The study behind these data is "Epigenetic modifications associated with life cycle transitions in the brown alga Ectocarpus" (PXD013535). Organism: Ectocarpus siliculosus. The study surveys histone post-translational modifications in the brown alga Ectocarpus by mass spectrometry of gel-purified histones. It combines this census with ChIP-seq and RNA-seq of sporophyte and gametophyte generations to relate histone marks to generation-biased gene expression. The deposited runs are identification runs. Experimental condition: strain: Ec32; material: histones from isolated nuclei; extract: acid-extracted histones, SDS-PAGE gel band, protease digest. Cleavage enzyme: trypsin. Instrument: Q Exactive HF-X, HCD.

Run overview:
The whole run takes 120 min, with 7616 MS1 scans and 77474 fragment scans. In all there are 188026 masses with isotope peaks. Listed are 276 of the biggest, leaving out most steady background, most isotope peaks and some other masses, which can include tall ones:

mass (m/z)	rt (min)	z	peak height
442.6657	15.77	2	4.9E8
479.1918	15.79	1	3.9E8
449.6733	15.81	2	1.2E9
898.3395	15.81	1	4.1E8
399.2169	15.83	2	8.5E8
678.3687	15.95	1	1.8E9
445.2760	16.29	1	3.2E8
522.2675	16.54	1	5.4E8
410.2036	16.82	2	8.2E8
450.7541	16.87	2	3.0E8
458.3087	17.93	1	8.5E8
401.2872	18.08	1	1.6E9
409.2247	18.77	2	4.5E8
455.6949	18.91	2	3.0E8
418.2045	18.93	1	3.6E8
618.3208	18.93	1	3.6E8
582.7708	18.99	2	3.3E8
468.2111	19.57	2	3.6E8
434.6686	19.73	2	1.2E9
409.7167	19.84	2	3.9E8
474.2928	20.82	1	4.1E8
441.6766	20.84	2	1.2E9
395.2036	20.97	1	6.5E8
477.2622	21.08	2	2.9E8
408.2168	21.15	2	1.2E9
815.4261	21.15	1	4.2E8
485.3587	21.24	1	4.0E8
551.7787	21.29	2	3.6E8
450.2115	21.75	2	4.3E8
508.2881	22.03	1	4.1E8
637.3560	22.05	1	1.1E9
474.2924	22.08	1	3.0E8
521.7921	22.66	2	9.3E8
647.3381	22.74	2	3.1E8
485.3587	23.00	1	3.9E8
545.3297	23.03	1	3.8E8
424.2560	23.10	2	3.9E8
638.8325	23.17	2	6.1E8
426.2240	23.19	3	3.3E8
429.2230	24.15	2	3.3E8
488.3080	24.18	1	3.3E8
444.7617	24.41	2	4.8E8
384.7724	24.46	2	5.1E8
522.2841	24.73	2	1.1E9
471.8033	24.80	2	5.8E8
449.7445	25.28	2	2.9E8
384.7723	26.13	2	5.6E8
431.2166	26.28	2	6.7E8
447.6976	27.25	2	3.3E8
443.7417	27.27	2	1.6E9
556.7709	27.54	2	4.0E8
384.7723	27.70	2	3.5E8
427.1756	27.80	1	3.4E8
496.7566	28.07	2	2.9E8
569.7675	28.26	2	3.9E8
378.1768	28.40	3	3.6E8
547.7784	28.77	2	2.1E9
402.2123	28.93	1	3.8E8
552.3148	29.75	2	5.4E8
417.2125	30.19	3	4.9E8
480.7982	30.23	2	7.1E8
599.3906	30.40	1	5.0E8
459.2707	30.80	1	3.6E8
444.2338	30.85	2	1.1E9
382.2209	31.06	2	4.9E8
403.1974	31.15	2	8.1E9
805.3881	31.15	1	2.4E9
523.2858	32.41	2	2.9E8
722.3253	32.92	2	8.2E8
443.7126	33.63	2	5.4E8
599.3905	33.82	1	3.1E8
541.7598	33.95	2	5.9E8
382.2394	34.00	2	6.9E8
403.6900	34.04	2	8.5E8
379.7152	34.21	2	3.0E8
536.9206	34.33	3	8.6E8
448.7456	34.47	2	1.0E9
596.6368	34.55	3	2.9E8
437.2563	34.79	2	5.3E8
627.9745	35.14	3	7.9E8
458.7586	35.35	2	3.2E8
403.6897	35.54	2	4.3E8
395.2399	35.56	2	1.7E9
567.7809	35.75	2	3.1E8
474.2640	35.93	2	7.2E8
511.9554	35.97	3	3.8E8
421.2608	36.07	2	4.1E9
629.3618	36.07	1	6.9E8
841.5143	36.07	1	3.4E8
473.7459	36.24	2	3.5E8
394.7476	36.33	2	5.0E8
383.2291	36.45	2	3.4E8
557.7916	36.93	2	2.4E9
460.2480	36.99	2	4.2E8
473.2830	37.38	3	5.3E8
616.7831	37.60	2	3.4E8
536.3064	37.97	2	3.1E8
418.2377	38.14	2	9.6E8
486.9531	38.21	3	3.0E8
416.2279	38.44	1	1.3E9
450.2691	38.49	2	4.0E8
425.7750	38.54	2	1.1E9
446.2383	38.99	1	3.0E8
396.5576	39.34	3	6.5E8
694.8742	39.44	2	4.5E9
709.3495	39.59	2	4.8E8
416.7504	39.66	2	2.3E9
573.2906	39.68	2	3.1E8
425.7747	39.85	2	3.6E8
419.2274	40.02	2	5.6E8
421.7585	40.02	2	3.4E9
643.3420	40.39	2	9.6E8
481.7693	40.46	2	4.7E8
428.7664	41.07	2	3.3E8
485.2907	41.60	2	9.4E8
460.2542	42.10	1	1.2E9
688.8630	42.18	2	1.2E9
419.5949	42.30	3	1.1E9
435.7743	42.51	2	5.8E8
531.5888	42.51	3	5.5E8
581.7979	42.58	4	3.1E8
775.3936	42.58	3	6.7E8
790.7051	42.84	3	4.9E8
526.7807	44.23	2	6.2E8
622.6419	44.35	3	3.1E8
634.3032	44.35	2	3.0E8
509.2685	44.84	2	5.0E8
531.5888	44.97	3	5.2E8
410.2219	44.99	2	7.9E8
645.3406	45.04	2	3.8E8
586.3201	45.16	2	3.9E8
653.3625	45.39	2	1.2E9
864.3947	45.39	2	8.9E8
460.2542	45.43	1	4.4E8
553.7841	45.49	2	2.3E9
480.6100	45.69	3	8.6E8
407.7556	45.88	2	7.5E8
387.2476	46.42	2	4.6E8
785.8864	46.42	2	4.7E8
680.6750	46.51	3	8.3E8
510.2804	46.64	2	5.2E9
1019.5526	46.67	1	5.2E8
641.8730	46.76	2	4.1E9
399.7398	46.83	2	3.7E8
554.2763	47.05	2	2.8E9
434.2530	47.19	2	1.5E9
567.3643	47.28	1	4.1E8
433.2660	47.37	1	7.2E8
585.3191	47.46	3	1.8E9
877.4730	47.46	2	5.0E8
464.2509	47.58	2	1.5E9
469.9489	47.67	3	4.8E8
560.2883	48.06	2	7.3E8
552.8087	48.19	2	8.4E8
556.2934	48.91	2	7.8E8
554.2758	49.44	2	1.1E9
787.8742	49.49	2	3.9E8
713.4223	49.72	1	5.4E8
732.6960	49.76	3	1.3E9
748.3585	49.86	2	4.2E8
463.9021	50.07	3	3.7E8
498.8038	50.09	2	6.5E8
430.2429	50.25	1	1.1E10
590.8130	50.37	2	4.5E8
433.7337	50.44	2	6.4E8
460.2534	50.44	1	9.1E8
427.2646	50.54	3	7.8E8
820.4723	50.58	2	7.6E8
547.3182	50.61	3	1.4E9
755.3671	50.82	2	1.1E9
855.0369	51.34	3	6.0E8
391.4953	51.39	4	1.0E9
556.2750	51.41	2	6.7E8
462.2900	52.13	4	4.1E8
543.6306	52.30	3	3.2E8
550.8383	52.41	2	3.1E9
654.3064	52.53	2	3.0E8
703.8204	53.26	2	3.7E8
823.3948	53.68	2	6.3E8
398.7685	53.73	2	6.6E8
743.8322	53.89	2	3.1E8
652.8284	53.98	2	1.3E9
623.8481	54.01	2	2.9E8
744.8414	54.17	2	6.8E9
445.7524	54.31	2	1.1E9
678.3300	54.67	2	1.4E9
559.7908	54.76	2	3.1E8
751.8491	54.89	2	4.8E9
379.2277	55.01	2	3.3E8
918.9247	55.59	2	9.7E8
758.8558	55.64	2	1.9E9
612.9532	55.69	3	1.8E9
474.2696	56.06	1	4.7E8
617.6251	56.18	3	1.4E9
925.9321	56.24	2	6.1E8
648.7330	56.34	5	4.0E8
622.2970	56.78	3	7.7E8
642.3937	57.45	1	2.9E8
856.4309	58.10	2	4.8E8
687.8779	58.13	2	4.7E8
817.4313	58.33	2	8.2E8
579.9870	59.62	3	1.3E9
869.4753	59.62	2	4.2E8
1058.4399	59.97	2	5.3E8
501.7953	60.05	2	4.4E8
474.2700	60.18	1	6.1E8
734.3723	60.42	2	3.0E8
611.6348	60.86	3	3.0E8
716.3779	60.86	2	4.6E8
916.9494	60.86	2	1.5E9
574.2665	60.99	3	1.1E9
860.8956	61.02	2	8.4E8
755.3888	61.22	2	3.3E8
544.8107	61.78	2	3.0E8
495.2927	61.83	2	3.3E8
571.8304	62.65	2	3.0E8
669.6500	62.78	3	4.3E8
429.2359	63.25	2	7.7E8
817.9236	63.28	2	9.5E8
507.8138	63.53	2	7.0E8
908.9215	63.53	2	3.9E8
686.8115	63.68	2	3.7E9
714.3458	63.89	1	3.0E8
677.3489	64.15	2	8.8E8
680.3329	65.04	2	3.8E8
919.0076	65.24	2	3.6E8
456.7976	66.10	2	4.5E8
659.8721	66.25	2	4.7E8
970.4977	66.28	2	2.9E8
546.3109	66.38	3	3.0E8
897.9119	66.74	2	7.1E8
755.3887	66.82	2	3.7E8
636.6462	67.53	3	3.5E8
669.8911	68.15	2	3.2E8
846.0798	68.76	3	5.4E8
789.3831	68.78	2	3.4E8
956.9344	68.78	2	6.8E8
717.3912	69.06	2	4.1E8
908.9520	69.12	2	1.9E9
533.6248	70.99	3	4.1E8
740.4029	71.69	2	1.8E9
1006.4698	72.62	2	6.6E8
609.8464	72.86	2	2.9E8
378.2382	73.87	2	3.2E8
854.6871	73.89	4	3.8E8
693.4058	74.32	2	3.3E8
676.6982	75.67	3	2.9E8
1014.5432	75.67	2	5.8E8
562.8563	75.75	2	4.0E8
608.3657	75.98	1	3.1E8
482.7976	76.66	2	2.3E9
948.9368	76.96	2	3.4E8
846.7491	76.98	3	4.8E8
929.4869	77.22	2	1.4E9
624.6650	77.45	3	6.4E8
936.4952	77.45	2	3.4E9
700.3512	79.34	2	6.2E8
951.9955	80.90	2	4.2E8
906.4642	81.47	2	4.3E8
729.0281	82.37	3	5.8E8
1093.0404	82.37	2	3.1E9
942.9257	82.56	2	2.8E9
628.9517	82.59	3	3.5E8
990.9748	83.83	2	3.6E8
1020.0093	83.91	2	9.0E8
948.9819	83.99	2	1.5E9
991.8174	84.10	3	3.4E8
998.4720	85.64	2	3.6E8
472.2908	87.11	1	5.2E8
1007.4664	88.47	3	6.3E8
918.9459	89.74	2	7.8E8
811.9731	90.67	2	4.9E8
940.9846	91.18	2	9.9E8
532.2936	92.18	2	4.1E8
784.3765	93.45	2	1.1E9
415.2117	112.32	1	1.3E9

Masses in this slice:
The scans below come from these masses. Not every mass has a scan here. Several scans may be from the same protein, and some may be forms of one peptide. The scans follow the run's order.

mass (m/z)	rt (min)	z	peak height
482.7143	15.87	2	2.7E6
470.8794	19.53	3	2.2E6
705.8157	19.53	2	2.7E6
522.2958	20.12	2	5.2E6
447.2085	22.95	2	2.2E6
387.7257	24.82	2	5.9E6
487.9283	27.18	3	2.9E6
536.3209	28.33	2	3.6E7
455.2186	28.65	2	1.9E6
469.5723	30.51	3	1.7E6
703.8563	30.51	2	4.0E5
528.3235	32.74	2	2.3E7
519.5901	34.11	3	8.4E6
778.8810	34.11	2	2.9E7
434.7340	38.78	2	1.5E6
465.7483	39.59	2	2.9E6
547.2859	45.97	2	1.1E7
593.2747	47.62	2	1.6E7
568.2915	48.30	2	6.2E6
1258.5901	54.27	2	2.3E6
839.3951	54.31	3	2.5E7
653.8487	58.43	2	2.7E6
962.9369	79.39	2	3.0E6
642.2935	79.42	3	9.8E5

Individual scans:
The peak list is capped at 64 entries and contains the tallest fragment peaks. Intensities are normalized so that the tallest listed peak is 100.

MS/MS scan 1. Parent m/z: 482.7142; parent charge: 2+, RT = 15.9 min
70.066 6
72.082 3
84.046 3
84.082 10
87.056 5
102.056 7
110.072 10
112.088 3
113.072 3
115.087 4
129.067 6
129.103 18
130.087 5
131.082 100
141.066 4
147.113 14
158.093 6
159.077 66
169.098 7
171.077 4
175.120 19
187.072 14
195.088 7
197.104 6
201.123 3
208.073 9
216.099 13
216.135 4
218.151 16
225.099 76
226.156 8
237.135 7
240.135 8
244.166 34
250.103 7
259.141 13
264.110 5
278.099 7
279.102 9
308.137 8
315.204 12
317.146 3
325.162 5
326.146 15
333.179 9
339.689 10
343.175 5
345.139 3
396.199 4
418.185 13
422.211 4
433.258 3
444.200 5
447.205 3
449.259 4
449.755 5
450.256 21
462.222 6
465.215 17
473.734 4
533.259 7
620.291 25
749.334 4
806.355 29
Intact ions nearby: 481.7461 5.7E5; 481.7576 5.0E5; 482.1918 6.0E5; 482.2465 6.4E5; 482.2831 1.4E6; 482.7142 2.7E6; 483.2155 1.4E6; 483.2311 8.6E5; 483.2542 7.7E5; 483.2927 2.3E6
Best hit: SAGESAEDAK
Confidence: 99%
Not ruled out: none
Ions assigned:
imm(E-18) 84.05
imm(K-17) 84.08
imm(E) 102.06
y1-18 129.10
y1-17 130.09
a2 131.08
b2-18 141.07
y1 147.11
b2 159.08
y2-17 201.12
b3 216.10
y2 218.15
a4 317.15
y3 333.18
b4 345.14
y4 462.22
y5 533.26
y6 620.29
y7 749.33
y8 806.36

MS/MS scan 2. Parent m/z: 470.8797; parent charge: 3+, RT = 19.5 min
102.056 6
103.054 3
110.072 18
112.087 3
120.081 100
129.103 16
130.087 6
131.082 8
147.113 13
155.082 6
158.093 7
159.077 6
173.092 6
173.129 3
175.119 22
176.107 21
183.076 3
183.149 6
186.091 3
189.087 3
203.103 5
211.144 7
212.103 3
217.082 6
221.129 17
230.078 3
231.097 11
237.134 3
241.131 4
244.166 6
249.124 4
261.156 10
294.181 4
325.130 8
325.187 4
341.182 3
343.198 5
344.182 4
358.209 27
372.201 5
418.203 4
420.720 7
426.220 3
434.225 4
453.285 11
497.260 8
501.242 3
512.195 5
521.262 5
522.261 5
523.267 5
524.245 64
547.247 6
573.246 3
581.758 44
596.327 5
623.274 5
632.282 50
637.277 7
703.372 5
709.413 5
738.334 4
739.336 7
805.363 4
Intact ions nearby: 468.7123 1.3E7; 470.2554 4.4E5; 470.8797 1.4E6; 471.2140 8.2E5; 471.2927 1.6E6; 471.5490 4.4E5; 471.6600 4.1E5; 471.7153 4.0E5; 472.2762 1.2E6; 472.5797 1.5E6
Best hit: FTDTRQDEQDR
Confidence: 99%
Not ruled out: none
Ions assigned:
imm(E) 102.06
imm(R-17) 112.09
imm(F) 120.08
y1-17 158.09
y1 175.12
internal-TD-28 189.09
internal-TD 217.08
a2 221.13
b2 249.12
y3 418.20
internal-DTRQ 501.24
y8^2 524.25
y4 547.25
y9-17^2 573.25
y9^2 581.76
y10-18^2 623.27
y10^2 632.28

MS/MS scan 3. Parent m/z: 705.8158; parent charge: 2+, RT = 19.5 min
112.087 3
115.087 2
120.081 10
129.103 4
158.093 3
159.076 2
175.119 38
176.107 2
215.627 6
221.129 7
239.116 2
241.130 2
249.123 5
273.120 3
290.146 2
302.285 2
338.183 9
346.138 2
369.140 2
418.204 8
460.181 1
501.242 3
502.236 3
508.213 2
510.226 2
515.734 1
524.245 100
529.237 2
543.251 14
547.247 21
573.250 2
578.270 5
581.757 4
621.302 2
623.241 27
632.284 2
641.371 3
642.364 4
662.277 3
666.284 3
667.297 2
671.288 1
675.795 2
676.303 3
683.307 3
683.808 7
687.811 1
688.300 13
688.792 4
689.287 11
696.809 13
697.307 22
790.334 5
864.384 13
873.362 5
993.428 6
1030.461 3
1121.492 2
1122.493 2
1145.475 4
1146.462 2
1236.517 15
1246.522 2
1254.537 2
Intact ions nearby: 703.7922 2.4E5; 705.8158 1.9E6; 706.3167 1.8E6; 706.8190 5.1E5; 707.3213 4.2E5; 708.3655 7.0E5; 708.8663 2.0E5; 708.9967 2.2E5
The same neutral mass as scan 2, at another charge and at about the same time. Recurring here: scan 2's b2, y1, y3, y4, y8^2, y9^2 and y10^2.
Best hit: FTDTRQDEQDR
Confidence: 99%
Not ruled out: none
Ions assigned:
imm(R-17) 112.09
imm(F) 120.08
y1-17 158.09
y1 175.12
a2 221.13
b2 249.12
y2-17 273.12
y2 290.15
b3-18 346.14
y3 418.20
internal-DTRQ 501.24
y8-17^2 515.73
y8^2 524.25
y4-18 529.24
y4 547.25
y9-17^2 573.25
y9^2 581.76
b5 621.30
y10^2 632.28
y5 662.28
parent-18^2 696.81
parent-17^2 697.31
y6 790.33
b7 864.38
b8 993.43
y8-17 1030.46
b9 1121.49
b9 iso1 1122.49
y9-17 1145.48
b10 1236.52
y10-17 1246.52

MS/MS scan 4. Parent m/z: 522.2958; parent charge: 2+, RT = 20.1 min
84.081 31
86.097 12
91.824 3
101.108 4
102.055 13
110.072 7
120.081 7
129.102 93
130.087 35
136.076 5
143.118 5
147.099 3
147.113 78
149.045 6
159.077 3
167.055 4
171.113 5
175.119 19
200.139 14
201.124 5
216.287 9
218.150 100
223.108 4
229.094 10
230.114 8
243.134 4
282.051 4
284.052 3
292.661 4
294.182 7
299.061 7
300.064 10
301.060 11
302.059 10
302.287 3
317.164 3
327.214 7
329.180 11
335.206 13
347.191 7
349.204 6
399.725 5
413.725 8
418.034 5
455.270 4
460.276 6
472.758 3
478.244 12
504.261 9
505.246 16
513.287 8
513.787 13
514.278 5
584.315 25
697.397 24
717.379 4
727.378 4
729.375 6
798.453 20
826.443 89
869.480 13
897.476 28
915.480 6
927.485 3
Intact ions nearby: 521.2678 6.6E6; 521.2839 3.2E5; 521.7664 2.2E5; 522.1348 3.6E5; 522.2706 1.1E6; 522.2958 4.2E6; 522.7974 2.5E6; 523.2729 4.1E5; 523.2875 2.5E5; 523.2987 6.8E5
Best hit: VARQELEAK
Confidence: 99%
Not ruled out: none
Ions assigned:
imm(K-17) 84.08
imm(L/I) 86.10
imm(K) 101.11
imm(E) 102.06
y1-18 129.10
y1-17 130.09
a2 143.12
y1 147.11
b2 171.11
y2-18 200.14
y2-17 201.12
y2 218.15
internal-EL 243.13
b5^2 292.66
b3 327.21
y3-18 329.18
y3 347.19
b6^2 349.20
b7^2 413.73
b4 455.27
y4 460.28
y8^2 472.76
parent-18^2 513.29
parent-17^2 513.79
b5 584.32
b6 697.40
y6 717.38
a7 798.45
b7 826.44
a8 869.48
b8 897.48
y8-17 927.49

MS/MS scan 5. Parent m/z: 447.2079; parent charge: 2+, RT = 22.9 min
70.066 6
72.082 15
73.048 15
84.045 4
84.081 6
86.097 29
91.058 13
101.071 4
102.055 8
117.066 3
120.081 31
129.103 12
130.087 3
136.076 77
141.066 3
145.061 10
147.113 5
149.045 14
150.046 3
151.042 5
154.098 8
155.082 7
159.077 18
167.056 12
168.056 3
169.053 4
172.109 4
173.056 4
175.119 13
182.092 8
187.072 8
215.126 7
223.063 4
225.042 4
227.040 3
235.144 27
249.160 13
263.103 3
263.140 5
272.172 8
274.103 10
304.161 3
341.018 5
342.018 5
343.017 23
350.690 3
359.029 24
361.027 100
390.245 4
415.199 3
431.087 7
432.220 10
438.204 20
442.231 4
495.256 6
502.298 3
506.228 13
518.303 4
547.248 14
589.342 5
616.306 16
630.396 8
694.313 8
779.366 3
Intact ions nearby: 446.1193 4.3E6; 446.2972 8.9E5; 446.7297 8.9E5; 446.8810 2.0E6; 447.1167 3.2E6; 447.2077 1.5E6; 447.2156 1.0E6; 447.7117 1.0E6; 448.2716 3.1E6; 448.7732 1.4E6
Best hit: QAFDQER
Confidence: 99%
Not ruled out: none
Ions assigned:
imm(E-18) 84.05
a1 101.07
imm(E) 102.06
imm(F) 120.08
a2 172.11
y1 175.12
b2-18 182.09
y2 304.16
y3 432.22
parent-18^2 438.20
y4 547.25
y5 694.31
Likely also present: DAYVGDEAQSKR, charge 3, m/z 446.88; its peaks: b2 187.07, y3 390.25, b5 506.23, y4 518.30, y5 589.34

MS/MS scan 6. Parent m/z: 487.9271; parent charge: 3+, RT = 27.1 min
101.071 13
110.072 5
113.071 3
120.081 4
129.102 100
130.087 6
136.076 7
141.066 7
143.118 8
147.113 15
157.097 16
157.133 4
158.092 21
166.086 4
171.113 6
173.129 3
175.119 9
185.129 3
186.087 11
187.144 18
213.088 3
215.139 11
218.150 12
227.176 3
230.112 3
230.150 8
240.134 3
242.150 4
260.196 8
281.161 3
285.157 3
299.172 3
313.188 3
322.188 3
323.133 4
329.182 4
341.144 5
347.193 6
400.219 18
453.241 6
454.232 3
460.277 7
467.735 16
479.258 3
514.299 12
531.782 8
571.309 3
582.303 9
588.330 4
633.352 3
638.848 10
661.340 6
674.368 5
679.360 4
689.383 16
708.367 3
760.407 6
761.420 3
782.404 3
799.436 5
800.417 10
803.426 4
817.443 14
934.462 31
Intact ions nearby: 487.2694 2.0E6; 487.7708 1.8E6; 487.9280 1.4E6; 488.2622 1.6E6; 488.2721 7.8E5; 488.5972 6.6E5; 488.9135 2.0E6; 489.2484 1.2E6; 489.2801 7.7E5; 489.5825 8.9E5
Best hit: NALTKPEEEKFR
Confidence: 99%
Not ruled out: none
Ions assigned:
imm(F) 120.08
a2 158.09
y1 175.12
b2 186.09
b3-18 281.16
b3 299.17
b6^2 313.19
y2 322.19
b4 400.22
y7^2 467.74
y8^2 531.78
y9^2 582.30
y10^2 638.85
y11^2 674.37
y5 708.37
y7 934.46

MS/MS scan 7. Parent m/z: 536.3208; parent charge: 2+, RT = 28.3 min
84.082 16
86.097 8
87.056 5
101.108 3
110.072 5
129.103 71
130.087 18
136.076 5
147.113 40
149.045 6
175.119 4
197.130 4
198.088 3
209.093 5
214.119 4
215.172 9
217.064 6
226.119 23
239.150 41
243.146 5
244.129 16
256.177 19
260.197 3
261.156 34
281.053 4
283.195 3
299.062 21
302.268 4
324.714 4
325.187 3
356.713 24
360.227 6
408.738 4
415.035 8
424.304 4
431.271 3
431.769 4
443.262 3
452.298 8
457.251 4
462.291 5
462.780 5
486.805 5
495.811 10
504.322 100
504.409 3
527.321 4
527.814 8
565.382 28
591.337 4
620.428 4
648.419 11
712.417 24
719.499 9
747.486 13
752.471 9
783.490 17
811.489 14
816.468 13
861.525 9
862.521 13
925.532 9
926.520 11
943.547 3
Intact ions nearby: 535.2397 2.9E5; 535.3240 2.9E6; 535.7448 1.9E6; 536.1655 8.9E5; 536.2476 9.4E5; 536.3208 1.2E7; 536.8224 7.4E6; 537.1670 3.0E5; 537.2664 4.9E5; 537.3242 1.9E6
Best hit: VRPVLM[Oxidation]VNK
Confidence: 99%
Not ruled out: none
Ions assigned:
imm(K-17) 84.08
imm(L/I) 86.10
imm(N) 87.06
imm(K) 101.11
y1-18 129.10
y1-17 130.09
y1 147.11
internal-PV 197.13
internal-VN 214.12
b2-17 239.15
y2-18 243.15
y2-17 244.13
b2 256.18
y2 261.16
b5^2 283.20
b6^2 356.71
y3 360.23
y7^2 408.74
a4 424.30
y4-64 443.26
b4 452.30
internal-PVLM[Oxidation] 457.25
parent-64^2 504.32
parent-18^2 527.32
parent-17^2 527.81
b5 565.38
b6-64 648.42
b6 712.42
b7-64 747.49
y7-64 752.47
a7 783.49
b7 811.49
y7 816.47
b8 925.53

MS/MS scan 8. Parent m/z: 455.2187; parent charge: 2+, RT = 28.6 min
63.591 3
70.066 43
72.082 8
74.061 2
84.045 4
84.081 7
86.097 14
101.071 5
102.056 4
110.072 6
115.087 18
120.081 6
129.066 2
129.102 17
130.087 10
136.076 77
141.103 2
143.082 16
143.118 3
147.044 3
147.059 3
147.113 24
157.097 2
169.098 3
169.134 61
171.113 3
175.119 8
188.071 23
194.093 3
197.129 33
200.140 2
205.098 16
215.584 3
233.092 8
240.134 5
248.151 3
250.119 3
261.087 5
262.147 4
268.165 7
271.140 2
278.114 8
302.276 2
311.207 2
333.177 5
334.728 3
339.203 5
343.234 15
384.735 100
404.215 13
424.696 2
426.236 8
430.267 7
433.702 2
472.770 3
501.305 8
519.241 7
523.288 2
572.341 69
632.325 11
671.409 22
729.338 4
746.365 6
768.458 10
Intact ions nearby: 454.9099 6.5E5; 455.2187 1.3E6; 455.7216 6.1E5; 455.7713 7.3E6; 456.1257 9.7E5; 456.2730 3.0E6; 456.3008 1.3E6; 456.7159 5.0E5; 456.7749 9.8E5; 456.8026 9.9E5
Best hit: YNLDAGEK
Confidence: 95%
Not ruled out: none
Ions assigned:
imm(E-18) 84.05
imm(K-17) 84.08
imm(L/I) 86.10
imm(E) 102.06
y1-18 129.10
y1-17 130.09
imm(Y) 136.08
y1 147.11
a2 250.12
b2-17 261.09
b2 278.11
y3 333.18
y4 404.22
y5 519.24
y6 632.33
y7-17 729.34
y7 746.37

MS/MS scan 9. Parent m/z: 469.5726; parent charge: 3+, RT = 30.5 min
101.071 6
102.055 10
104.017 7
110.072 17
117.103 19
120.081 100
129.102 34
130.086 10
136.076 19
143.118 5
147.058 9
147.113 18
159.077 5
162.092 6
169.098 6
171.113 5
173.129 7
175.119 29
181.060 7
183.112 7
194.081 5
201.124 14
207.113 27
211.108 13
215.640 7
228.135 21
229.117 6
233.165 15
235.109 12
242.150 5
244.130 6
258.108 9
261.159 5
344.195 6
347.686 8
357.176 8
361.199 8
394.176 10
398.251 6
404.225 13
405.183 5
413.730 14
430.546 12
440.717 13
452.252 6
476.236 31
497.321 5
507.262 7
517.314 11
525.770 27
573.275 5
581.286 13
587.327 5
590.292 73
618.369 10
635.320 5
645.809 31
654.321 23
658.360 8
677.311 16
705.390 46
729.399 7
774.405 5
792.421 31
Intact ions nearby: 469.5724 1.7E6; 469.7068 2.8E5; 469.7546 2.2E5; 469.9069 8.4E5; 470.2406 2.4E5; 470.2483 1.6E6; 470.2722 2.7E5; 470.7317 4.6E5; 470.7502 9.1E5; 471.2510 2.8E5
Best hit: VQEVAGESEFRR
Confidence: 99%
Not ruled out: none
Ions assigned:
imm(Q) 101.07
imm(E) 102.06
imm(F) 120.08
internal-VA-28 143.12
internal-VA 171.11
y1 175.12
internal-EV-28 201.12
b2-17 211.11
b2 228.14
internal-EV 229.12
internal-QE 258.11
y5^2 347.69
b3 357.18
y7^2 440.72
y8^2 476.24
y9^2 525.77
y10-18^2 581.29
y10^2 590.29
y11-17^2 645.81
y11^2 654.32

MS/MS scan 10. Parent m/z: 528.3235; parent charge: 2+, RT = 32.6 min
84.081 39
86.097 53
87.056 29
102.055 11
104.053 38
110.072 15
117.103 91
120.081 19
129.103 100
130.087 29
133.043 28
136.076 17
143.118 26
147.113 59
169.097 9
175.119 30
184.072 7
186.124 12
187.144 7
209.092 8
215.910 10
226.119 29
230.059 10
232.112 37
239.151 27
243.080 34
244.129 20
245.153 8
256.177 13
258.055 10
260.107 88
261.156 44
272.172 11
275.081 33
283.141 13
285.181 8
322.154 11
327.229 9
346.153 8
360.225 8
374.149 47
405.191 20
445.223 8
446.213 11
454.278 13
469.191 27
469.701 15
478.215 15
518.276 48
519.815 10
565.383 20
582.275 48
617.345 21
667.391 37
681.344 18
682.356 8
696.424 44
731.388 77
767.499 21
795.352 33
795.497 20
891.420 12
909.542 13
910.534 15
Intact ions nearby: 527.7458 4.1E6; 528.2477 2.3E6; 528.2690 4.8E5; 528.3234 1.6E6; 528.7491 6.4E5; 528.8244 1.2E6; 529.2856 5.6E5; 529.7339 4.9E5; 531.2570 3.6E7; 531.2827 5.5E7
Against scan 7, the neutral mass is about 15.99 Da lighter. Shared peaks include that scan's b2, b5, y1, y2 and y3. Moved by the same mass: that scan's b6 to 696.42, b7 to 795.50, b8 to 909.54.
Best hit: VRPVLMVNK
Confidence: 99%
Not ruled out: none
Ions assigned:
imm(K-17) 84.08
imm(L/I) 86.10
imm(N) 87.06
imm(M) 104.05
y1-18 129.10
y1-17 130.09
y1 147.11
b2-17 239.15
y2-17 244.13
b2 256.18
y2 261.16
y3 360.23
parent-17^2 519.82
b5 565.38
b6 696.42
a7 767.50
b7 795.50
b8 909.54
Likely also present: VC[Carbamidomethyl]NVLM[Oxidation]M[Oxidation]R, charge 2, m/z 527.75; its peaks: y1 175.12, b2 260.11, y2 322.15, b3 374.15, y3 469.19, y4 582.28, y5 681.34

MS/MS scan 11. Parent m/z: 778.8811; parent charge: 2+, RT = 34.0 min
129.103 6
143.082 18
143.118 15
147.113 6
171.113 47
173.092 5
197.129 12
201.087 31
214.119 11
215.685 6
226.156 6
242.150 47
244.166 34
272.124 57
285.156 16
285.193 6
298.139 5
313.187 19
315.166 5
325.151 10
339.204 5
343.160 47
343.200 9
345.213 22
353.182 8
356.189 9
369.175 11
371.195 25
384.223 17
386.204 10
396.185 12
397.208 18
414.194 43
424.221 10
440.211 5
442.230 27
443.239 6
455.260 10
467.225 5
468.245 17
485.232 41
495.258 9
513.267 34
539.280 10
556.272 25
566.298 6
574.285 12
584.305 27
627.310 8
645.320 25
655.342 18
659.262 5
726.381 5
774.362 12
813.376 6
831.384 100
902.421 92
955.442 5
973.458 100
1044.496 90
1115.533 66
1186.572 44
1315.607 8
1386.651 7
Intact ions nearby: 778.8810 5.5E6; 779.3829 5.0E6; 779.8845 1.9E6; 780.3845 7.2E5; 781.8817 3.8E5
Best hit: VAAEAAAAAGEANDTPK
Confidence: 99%
Not ruled out: none
Ions assigned:
y1-18 129.10
internal-AA 143.08
a2 143.12
y1 147.11
b2 171.11
internal-AE-28 173.09
internal-AE 201.09
internal-AAA 214.12
y2-18 226.16
b3 242.15
y2 244.17
internal-AAE 272.12
internal-AAAA 285.16
internal-AAEA 343.16
a4 343.20
y3 345.21
b4-18 353.18
b4 371.20
b5-18 424.22
b5 442.23
b6-18 495.26
b6 513.27
y5-18 556.27
b7-18 566.30
y5 574.29
b7 584.31
y6-18 627.31
y6 645.32
b8 655.34
b9 726.38
y7 774.36
y8-18 813.38
y8 831.38
y9 902.42
y10-18 955.44
y10 973.46
y11 1044.50
y12 1115.53
y13 1186.57
y14 1315.61
y15 1386.65

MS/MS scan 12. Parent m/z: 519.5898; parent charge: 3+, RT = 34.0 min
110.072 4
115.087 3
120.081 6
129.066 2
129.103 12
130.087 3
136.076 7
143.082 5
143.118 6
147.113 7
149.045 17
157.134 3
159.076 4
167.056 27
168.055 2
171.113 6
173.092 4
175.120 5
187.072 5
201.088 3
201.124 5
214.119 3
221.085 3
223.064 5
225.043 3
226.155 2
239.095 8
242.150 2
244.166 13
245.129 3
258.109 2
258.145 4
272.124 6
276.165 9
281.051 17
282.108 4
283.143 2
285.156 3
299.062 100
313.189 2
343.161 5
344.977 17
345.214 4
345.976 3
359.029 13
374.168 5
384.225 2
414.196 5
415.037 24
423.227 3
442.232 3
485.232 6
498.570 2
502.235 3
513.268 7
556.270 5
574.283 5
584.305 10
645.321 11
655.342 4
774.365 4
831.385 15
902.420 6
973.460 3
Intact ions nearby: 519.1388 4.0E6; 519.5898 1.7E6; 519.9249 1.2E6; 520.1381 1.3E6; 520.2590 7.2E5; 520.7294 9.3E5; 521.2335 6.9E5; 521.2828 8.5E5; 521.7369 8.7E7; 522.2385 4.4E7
Same neutral mass as scan 11, at another charge and at about the same time. Shared peaks include scan 11's y2, y3, y5, y6, y7, y8, y9 and y10.
Best hit: VAAEAAAAAGEANDTPK
Confidence: 99%
Not ruled out: none
Ions assigned:
y1-18 129.10
y1-17 130.09
a2 143.12
y1 147.11
b2 171.11
internal-AAA 214.12
y2-18 226.16
b3 242.15
y2 244.17
internal-AGE 258.11
internal-AAE 272.12
internal-AAAA 285.16
internal-AAEA 343.16
y3 345.21
b5 442.23
b6 513.27
y5-18 556.27
y5 574.28
b7 584.31
y6 645.32
b8 655.34
y7 774.37
y8 831.39
y9 902.42
y10 973.46

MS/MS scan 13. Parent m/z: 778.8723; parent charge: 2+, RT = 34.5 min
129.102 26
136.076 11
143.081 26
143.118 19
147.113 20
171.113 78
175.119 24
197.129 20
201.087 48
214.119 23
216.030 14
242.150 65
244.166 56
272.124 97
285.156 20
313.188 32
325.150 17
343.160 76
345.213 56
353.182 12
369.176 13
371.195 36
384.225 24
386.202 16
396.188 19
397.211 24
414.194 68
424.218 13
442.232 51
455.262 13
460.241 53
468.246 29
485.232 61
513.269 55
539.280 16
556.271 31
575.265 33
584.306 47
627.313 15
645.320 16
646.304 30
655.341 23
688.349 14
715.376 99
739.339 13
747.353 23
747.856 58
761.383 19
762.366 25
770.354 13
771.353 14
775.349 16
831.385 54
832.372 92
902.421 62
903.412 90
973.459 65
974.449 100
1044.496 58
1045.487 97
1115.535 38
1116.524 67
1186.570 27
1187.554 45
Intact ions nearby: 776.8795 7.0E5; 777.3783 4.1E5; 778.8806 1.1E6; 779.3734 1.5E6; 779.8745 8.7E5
The same neutral mass as scan 12, at another charge and at about the same time. Recurring here: scan 12's b8, y1, y2, y3, y6, y8, y9 and y10.
Best hit: VAAEAAAAAGEANDTPK
Confidence: 90%
Not ruled out: none
Ions assigned:
y1-18 129.10
a2 143.12
y1 147.11
b2 171.11
internal-AAA 214.12
b3 242.15
y2 244.17
internal-AAE 272.12
internal-AAAA 285.16
internal-AAEA 343.16
y3 345.21
b4-18 353.18
b4 371.20
b5-18 424.22
b5 442.23
y4 460.24
b6 513.27
y5-18 556.27
b7 584.31
y6-18 627.31
y6 645.32
b8 655.34
y8 831.39
y9 902.42
y10 973.46
y11 1044.50
y12 1115.54
y13 1186.57

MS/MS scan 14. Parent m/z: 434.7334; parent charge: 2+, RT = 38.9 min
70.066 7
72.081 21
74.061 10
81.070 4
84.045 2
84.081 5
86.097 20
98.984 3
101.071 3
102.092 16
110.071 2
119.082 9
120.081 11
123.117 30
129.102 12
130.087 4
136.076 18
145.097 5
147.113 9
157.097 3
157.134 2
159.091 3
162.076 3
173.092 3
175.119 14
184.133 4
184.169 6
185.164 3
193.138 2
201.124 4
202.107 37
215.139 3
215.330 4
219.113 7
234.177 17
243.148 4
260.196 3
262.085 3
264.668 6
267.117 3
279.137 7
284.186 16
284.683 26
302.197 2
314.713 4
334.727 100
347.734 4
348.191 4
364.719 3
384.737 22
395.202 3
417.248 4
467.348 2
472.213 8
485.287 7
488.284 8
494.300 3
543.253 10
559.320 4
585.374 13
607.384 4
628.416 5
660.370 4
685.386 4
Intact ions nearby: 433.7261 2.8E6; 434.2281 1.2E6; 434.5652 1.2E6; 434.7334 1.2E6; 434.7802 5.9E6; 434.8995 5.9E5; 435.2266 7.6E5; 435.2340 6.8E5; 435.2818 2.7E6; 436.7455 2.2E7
Best hit: TC[Carbamidomethyl]LAYIK
Confidence: 90%
Not ruled out: none
Ions assigned:
a1 74.06
imm(K-17) 84.08
imm(L/I) 86.10
y1-18 129.10
y1-17 130.09
imm(Y) 136.08
y1 147.11
y2 260.20
b2 262.09
y4 494.30
y5 607.38

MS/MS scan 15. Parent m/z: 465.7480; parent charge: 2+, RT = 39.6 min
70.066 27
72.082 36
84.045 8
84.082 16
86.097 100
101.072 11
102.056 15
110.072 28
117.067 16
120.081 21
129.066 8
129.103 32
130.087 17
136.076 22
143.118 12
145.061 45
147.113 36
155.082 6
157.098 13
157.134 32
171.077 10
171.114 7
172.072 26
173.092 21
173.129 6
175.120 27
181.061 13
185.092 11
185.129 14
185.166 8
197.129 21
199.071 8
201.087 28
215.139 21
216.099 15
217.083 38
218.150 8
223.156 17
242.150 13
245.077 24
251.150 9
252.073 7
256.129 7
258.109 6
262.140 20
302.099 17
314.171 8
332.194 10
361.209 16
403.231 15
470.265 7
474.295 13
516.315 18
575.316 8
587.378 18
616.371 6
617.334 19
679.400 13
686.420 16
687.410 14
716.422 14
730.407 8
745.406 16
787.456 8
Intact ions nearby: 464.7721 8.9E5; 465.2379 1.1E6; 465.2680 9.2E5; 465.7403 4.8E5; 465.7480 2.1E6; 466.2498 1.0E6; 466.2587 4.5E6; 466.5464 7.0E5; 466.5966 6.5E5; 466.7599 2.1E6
Best hit: DEGLLANAK
Confidence: 98%
Not ruled out: none
Ions assigned:
imm(E-18) 84.05
imm(K-17) 84.08
imm(L/I) 86.10
imm(E) 102.06
y1-18 129.10
y1-17 130.09
y1 147.11
a2 217.08
y2 218.15
b2 245.08
b3 302.10
y3 332.19
y4 403.23
y5 516.32
y7 686.42

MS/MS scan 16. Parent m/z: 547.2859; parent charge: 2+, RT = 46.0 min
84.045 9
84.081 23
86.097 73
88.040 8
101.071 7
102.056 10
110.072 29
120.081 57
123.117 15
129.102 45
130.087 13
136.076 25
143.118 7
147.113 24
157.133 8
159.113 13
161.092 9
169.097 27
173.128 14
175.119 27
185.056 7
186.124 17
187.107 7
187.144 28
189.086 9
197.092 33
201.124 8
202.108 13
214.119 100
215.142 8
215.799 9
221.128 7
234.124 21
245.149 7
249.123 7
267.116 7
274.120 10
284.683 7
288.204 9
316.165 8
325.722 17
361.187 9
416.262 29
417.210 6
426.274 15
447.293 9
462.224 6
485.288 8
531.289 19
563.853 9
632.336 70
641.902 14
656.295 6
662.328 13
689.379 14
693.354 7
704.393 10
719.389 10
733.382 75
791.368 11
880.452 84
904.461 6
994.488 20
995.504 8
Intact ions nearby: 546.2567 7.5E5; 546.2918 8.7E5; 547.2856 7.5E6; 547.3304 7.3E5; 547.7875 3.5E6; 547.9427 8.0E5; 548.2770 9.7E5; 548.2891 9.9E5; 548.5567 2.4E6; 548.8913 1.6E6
Best hit: VNFTTDQLR
Confidence: 99%
Not ruled out: none
Ions assigned:
imm(Q-17) 84.05
imm(L/I) 86.10
imm(D) 88.04
imm(Q) 101.07
imm(F) 120.08
y1 175.12
a2 186.12
b2-17 197.09
b2 214.12
internal-FT-28 221.13
internal-FT 249.12
y2 288.20
b3 361.19
y3 416.26
y4 531.29
y5 632.34
y6 733.38
y7 880.45
y8 994.49

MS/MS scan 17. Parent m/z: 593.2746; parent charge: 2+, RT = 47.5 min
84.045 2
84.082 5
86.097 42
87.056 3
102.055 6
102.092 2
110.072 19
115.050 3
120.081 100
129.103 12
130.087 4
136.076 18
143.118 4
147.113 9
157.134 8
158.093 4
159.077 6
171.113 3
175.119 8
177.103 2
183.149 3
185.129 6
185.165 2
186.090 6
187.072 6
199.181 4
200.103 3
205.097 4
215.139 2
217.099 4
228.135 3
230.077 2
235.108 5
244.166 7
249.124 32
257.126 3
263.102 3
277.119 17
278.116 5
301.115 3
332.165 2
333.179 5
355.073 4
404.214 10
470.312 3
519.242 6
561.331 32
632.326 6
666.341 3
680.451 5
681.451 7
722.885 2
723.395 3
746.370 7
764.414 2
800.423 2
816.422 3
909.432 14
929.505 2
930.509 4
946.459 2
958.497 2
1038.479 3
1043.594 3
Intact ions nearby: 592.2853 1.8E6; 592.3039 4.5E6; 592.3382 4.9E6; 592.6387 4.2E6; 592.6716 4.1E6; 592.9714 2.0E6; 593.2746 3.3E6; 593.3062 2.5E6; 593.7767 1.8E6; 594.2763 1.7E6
Compared with scan 8, the neutral mass is about 276.11 Da heavier. Recurring here: that scan's y1, y3, y4, y5, y6 and y7.
Best hit: FEYNLDAGEK
Confidence: 99%
Not ruled out: none
Ions assigned:
imm(E-18) 84.05
imm(K-17) 84.08
imm(L/I) 86.10
imm(N) 87.06
imm(E) 102.06
imm(F) 120.08
y1-18 129.10
y1-17 130.09
imm(Y) 136.08
y1 147.11
internal-DA-28 159.08
internal-DA 187.07
internal-NL 228.14
a2 249.12
b2 277.12
internal-YN 278.12
y3 333.18
y4 404.21
y5 519.24
y6 632.33
y7 746.37
y8 909.43
y9 1038.48

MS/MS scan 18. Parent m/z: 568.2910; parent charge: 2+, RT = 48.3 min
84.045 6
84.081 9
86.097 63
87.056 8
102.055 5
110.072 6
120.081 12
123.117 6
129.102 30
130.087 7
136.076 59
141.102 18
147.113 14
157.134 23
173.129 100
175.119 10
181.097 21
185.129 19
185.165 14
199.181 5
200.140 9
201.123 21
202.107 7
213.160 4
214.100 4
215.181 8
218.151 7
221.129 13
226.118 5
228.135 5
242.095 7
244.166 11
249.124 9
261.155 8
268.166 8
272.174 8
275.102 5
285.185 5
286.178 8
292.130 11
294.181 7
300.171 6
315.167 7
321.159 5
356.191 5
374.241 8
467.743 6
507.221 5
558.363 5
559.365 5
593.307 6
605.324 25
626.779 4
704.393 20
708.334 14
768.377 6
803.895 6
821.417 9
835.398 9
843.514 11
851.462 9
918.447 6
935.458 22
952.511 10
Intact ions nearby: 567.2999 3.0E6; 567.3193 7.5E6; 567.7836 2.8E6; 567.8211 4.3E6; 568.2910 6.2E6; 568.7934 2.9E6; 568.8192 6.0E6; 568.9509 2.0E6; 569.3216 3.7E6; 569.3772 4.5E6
Best hit: SINLDNNAFK
Confidence: 99%
Not ruled out: none
Ions assigned:
imm(K-17) 84.08
imm(L/I) 86.10
imm(N) 87.06
imm(F) 120.08
y1-18 129.10
y1-17 130.09
y1 147.11
a2 173.13
b2 201.12
y2 294.18
b3 315.17
y5 593.31
y6 708.33
y7 821.42
y8 935.46
Likely also present: ALTFVGSSGVAK, charge 2, m/z 568.82; its peaks: b2 185.13, y2 218.15, b3 286.18, y4 374.24, y7 605.32, y8 704.39, y9 851.46, y10 952.51

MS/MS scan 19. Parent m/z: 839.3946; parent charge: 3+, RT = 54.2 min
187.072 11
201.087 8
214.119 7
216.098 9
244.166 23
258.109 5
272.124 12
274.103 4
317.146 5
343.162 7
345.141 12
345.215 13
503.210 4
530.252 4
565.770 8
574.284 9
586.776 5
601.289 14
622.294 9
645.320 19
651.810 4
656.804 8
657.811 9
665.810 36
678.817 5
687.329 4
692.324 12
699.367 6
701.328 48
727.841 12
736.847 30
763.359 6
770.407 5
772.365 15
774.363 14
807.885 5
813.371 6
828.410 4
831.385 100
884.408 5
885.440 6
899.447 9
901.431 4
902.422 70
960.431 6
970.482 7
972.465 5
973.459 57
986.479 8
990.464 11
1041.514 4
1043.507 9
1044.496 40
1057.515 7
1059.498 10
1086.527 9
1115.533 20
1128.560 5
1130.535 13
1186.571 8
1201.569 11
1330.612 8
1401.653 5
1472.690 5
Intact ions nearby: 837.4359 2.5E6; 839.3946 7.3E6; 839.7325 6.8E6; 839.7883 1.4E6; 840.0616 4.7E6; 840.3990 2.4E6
Relative to scan 11, the neutral mass is about 959.41 Da heavier. The peaks in common include that scan's y6, y7, y8, y9, y10, y11, y12 and y13. Moved by the same mass: that scan's b2 to 1130.54 (b12 here), b3 to 1201.57 (b13 here), b4 to 1330.61 (b14 here), b5 to 1401.65 (b15 here), b6 to 1472.69 (b16 here).
Best hit: SAGESAEDAK[Methyl]VAAEAAAAAGEANDTPK
Confidence: 50%
Not ruled out: SAGESAED[Methyl]AKVAAEAAAAAGEANDTPK, probability 20%; SAGESAE[Methyl]DAKVAAEAAAAAGEANDTPK, probability 15%
Too few site-determining ions to place the modification firmly.
Ions assigned for the leading candidate:
internal-GE 187.07
internal-AE 201.09
internal-AAA 214.12
b3 216.10
y2 244.17
internal-AGE 258.11
internal-AAE 272.12
internal-GES 274.10
a4 317.15
internal-AAEA 343.16
b4 345.14
y3 345.22
b6 503.21
b11^2 530.25
b12^2 565.77
y5 574.28
b13^2 601.29
y6 645.32
b14-18^2 656.80
b14^2 665.81
b15-18^2 692.32
b15^2 701.33
b16-18^2 727.84
b16^2 736.85
b17-18^2 763.36
b17^2 772.37
y7 774.36
b18^2 807.89
y8-18 813.37
y8 831.39
y9-18 884.41
y9 902.42
b10 960.43
y10 973.46
y11 1044.50
b11 1059.50
y23^2 1086.53
y12 1115.53
b12 1130.54
y13 1186.57
b13 1201.57
b14 1330.61
b15 1401.65
b16 1472.69

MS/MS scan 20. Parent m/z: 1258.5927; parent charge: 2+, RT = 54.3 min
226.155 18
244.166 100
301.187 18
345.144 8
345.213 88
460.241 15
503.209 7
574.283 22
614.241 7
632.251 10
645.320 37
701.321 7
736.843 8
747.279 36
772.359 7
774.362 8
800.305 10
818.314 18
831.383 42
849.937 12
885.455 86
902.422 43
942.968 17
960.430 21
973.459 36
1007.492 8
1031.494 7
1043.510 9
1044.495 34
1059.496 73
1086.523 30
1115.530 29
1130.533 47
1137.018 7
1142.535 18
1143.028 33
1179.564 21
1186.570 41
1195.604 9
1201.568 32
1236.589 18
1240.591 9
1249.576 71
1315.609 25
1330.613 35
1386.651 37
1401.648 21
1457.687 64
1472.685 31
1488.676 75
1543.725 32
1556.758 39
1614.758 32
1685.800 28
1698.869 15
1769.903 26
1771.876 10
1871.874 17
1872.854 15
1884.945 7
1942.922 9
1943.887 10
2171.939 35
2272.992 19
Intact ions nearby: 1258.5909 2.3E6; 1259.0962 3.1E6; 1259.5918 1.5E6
Relative to scan 11, the neutral mass is about 959.42 Da heavier. Shared peaks include that scan's y8, y9, y10, y11, y12, y13, y14 and y15. Moved by the same mass: that scan's b2 to 1130.53 (b12 here), b3 to 1201.57 (b13 here), b4 to 1330.61 (b14 here), b5 to 1401.65 (b15 here), b6 to 1472.69 (b16 here).
Best hit: SAGESAEDAK[Methyl]VAAEAAAAAGEANDTPK
Confidence: 90%
Not ruled out: none
Ions assigned:
y2-18 226.16
y2 244.17
b4 345.14
y3 345.21
y4 460.24
b6 503.21
y5 574.28
b7-18 614.24
b7 632.25
y6 645.32
b16^2 736.84
b8 747.28
b17^2 772.36
y7 774.36
b9-18 800.31
b9 818.31
y8 831.38
y18^2 849.94
y19^2 885.46
y9 902.42
y20^2 942.97
b10 960.43
y10 973.46
y21^2 1007.49
a11 1031.49
y11 1044.50
b11 1059.50
y23^2 1086.52
y12 1115.53
b12 1130.53
b25^2 1137.02
y24-17^2 1142.54
y24-17^2 iso1 1143.03
y25^2 1179.56
y13 1186.57
b13 1201.57
parent-18^2 1249.58
y14 1315.61
b14 1330.61
y15 1386.65
b15 1401.65
y16 1457.69
b16 1472.69
b17 1543.73
y17 1556.76
b18 1614.76
b19 1685.80
y18 1698.87
y19 1769.90
b21 1871.87
y20 1884.95

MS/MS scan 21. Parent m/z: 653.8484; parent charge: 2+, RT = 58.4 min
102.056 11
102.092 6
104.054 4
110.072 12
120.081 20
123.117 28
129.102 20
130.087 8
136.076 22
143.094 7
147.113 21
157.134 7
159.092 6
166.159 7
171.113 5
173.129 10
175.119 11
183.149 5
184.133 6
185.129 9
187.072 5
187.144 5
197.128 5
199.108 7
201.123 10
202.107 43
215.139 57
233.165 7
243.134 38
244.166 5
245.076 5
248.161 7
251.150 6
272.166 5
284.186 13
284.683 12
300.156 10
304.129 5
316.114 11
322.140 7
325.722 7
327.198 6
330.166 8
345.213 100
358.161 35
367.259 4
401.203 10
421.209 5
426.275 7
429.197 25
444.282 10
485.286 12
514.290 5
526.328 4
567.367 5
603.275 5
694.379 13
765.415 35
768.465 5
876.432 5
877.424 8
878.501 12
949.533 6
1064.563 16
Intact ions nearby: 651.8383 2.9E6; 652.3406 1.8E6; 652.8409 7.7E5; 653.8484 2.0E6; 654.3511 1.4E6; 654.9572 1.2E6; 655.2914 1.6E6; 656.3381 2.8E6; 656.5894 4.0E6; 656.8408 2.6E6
Best hit: LEDAIASYVPTK
Confidence: 99%
Not ruled out: none
Ions assigned:
imm(E) 102.06
y1-18 129.10
y1-17 130.09
imm(Y) 136.08
y1 147.11
internal-AI-28 157.13
internal-PT-28 171.11
internal-AI 185.13
internal-DA 187.07
internal-VP 197.13
internal-PT 199.11
a2 215.14
b2 243.13
internal-ED 245.08
y2 248.16
internal-DAI 300.16
internal-ASY-18 304.13
internal-EDA 316.11
internal-ASY 322.14
a3 330.17
y3 345.21
b3 358.16
a4 401.20
internal-ASYV 421.21
y4-18 426.28
b4 429.20
y4 444.28
y6 694.38
y7 765.42
y8 878.50
y9 949.53
y10 1064.56

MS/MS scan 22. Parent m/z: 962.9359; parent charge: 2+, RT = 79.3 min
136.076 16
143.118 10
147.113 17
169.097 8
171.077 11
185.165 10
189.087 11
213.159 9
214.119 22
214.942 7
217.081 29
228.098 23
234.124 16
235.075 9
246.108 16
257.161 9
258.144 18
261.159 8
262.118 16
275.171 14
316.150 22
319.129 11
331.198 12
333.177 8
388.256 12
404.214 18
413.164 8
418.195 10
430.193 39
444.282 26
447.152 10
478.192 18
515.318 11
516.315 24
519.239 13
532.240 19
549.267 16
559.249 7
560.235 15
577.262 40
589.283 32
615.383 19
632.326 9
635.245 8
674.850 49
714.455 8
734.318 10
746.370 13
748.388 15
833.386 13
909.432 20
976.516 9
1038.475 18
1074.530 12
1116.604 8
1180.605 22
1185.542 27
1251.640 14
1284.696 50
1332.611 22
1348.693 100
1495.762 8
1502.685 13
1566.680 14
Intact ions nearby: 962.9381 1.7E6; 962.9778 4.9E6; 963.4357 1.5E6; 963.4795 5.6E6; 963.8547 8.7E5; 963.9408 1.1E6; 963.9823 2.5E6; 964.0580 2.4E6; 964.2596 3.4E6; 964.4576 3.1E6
Compared with scan 17, the neutral mass is about 739.32 Da heavier. Recurring here: scan 17's y1, y3, y4, y5, y6, y7, y8 and y9.
Best hit: STGISM[Oxidation]FFEYNLDAGEK
Confidence: 99%
Not ruled out: none
Ions assigned:
imm(Y) 136.08
y1 147.11
b2-18 171.08
b2 189.09
b3-18 228.10
b3 246.11
y2-18 258.14
y3-17 316.15
y3 333.18
y4 404.21
y5 519.24
y6 632.33
y7 746.37
y8 909.43
y9 1038.48
y10 1185.54
y11 1332.61
y13-64 1502.69
y13 1566.68
Likely also present: TDVNFPAGFM[Oxidation]DVVQIQK, charge 2, m/z 962.98; its peaks: b2 217.08, y2 275.17, y3 388.26, b4 430.19, y4 516.32, b5 577.26, y5 615.38, y6 714.46, y8 976.52, y10 1180.61, y11 1251.64, y12 1348.69, y13 1495.76

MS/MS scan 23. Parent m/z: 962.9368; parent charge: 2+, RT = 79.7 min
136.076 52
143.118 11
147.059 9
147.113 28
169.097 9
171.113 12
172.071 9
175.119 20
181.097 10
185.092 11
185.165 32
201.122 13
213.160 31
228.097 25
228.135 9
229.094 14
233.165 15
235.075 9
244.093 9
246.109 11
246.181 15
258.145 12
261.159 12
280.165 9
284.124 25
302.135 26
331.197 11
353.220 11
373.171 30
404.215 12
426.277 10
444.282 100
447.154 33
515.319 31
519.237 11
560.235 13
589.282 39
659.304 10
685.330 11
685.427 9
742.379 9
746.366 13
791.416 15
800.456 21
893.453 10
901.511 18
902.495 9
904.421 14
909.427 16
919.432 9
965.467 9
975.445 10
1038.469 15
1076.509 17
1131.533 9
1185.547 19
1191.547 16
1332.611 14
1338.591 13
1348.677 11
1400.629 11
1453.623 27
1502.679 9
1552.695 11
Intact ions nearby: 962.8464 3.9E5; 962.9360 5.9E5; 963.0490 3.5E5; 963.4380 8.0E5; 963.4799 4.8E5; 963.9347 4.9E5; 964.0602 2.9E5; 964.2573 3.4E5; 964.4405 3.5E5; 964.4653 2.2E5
The same precursor as scan 22 and at about the same time. Shared peaks include scan 22's y1, y4, y5, y7, y8, y9, y10 and y11.
Best hit: STGISM[Oxidation]FFEYNLDAGEK
Confidence: 99%
Not ruled out: none
Ions assigned:
imm(Y) 136.08
y1 147.11
b3-18 228.10
internal-DAG 244.09
b3 246.11
y2-18 258.15
y4 404.22
y5 519.24
y7 746.37
y8 909.43
y16^2 919.43
y9 1038.47
y10 1185.55
y11 1332.61
y13-64 1502.68

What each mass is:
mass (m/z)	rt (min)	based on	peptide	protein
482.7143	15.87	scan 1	SAGESAEDAK	EF2
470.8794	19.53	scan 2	FTDTRQDEQDR	EF2
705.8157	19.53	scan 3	FTDTRQDEQDR	EF2
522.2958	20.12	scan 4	VARQELEAK	EF2
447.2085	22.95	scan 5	QAFDQER	PUB domain, zinc finger protein Thioredoxin (D7G613)
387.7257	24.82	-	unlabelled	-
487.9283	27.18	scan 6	NALTKPEEEKFR	PUB domain, zinc finger protein Thioredoxin (D7G613)
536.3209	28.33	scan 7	VRPVLM[Oxidation]VNK	EF2
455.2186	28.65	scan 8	YNLDAGEK	EF2
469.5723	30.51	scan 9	VQEVAGESEFRR	PUB domain, zinc finger protein Thioredoxin (D7G613)
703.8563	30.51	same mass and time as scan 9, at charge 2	VQEVAGESEFRR	PUB domain, zinc finger protein Thioredoxin (D7G613)
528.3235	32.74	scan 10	VRPVLMVNK	EF2
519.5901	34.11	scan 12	VAAEAAAAAGEANDTPK	EF2
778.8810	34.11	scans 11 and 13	VAAEAAAAAGEANDTPK	EF2
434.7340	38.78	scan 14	TC[Carbamidomethyl]LAYIK	PUB domain, zinc finger protein Thioredoxin (D7G613)
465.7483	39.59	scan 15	DEGLLANAK	PUB domain, zinc finger protein Thioredoxin (D7G613)
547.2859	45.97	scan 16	VNFTTDQLR	EF2
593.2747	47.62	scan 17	FEYNLDAGEK	EF2
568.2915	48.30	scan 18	SINLDNNAFK	PUB domain, zinc finger protein Thioredoxin (D7G613)
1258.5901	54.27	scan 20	SAGESAEDAK[Methyl]VAAEAAAAAGEANDTPK	EF2
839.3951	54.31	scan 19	SAGESAEDAK[Methyl]VAAEAAAAAGEANDTPK (site uncertain)	EF2
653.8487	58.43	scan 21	LEDAIASYVPTK	PUB domain, zinc finger protein Thioredoxin (D7G613)
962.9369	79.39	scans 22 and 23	STGISM[Oxidation]FFEYNLDAGEK	EF2
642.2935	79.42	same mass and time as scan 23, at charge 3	STGISM[Oxidation]FFEYNLDAGEK	EF2

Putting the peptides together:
- Scans 1, 2, 3, 4, 7, 8, 10, 11, 12, 13, 16, 17, 19, 20, 22 and 23: 10 peptides of EF2, translation elongation factor 2 (EF2, D7FZQ6). These scans cover residues 2-10, 56-66, 72-97, 101-127 and 191-199 of its 881 residues.
- Scans 5, 6, 9, 14, 15, 18 and 21: 7 peptides of PUB domain, zinc finger protein Thioredoxin (Esi_0071_0018, D7G613). These scans cover residues 2-13, 403-409, 509-537, 570-578 and 581-592 of its 594 residues.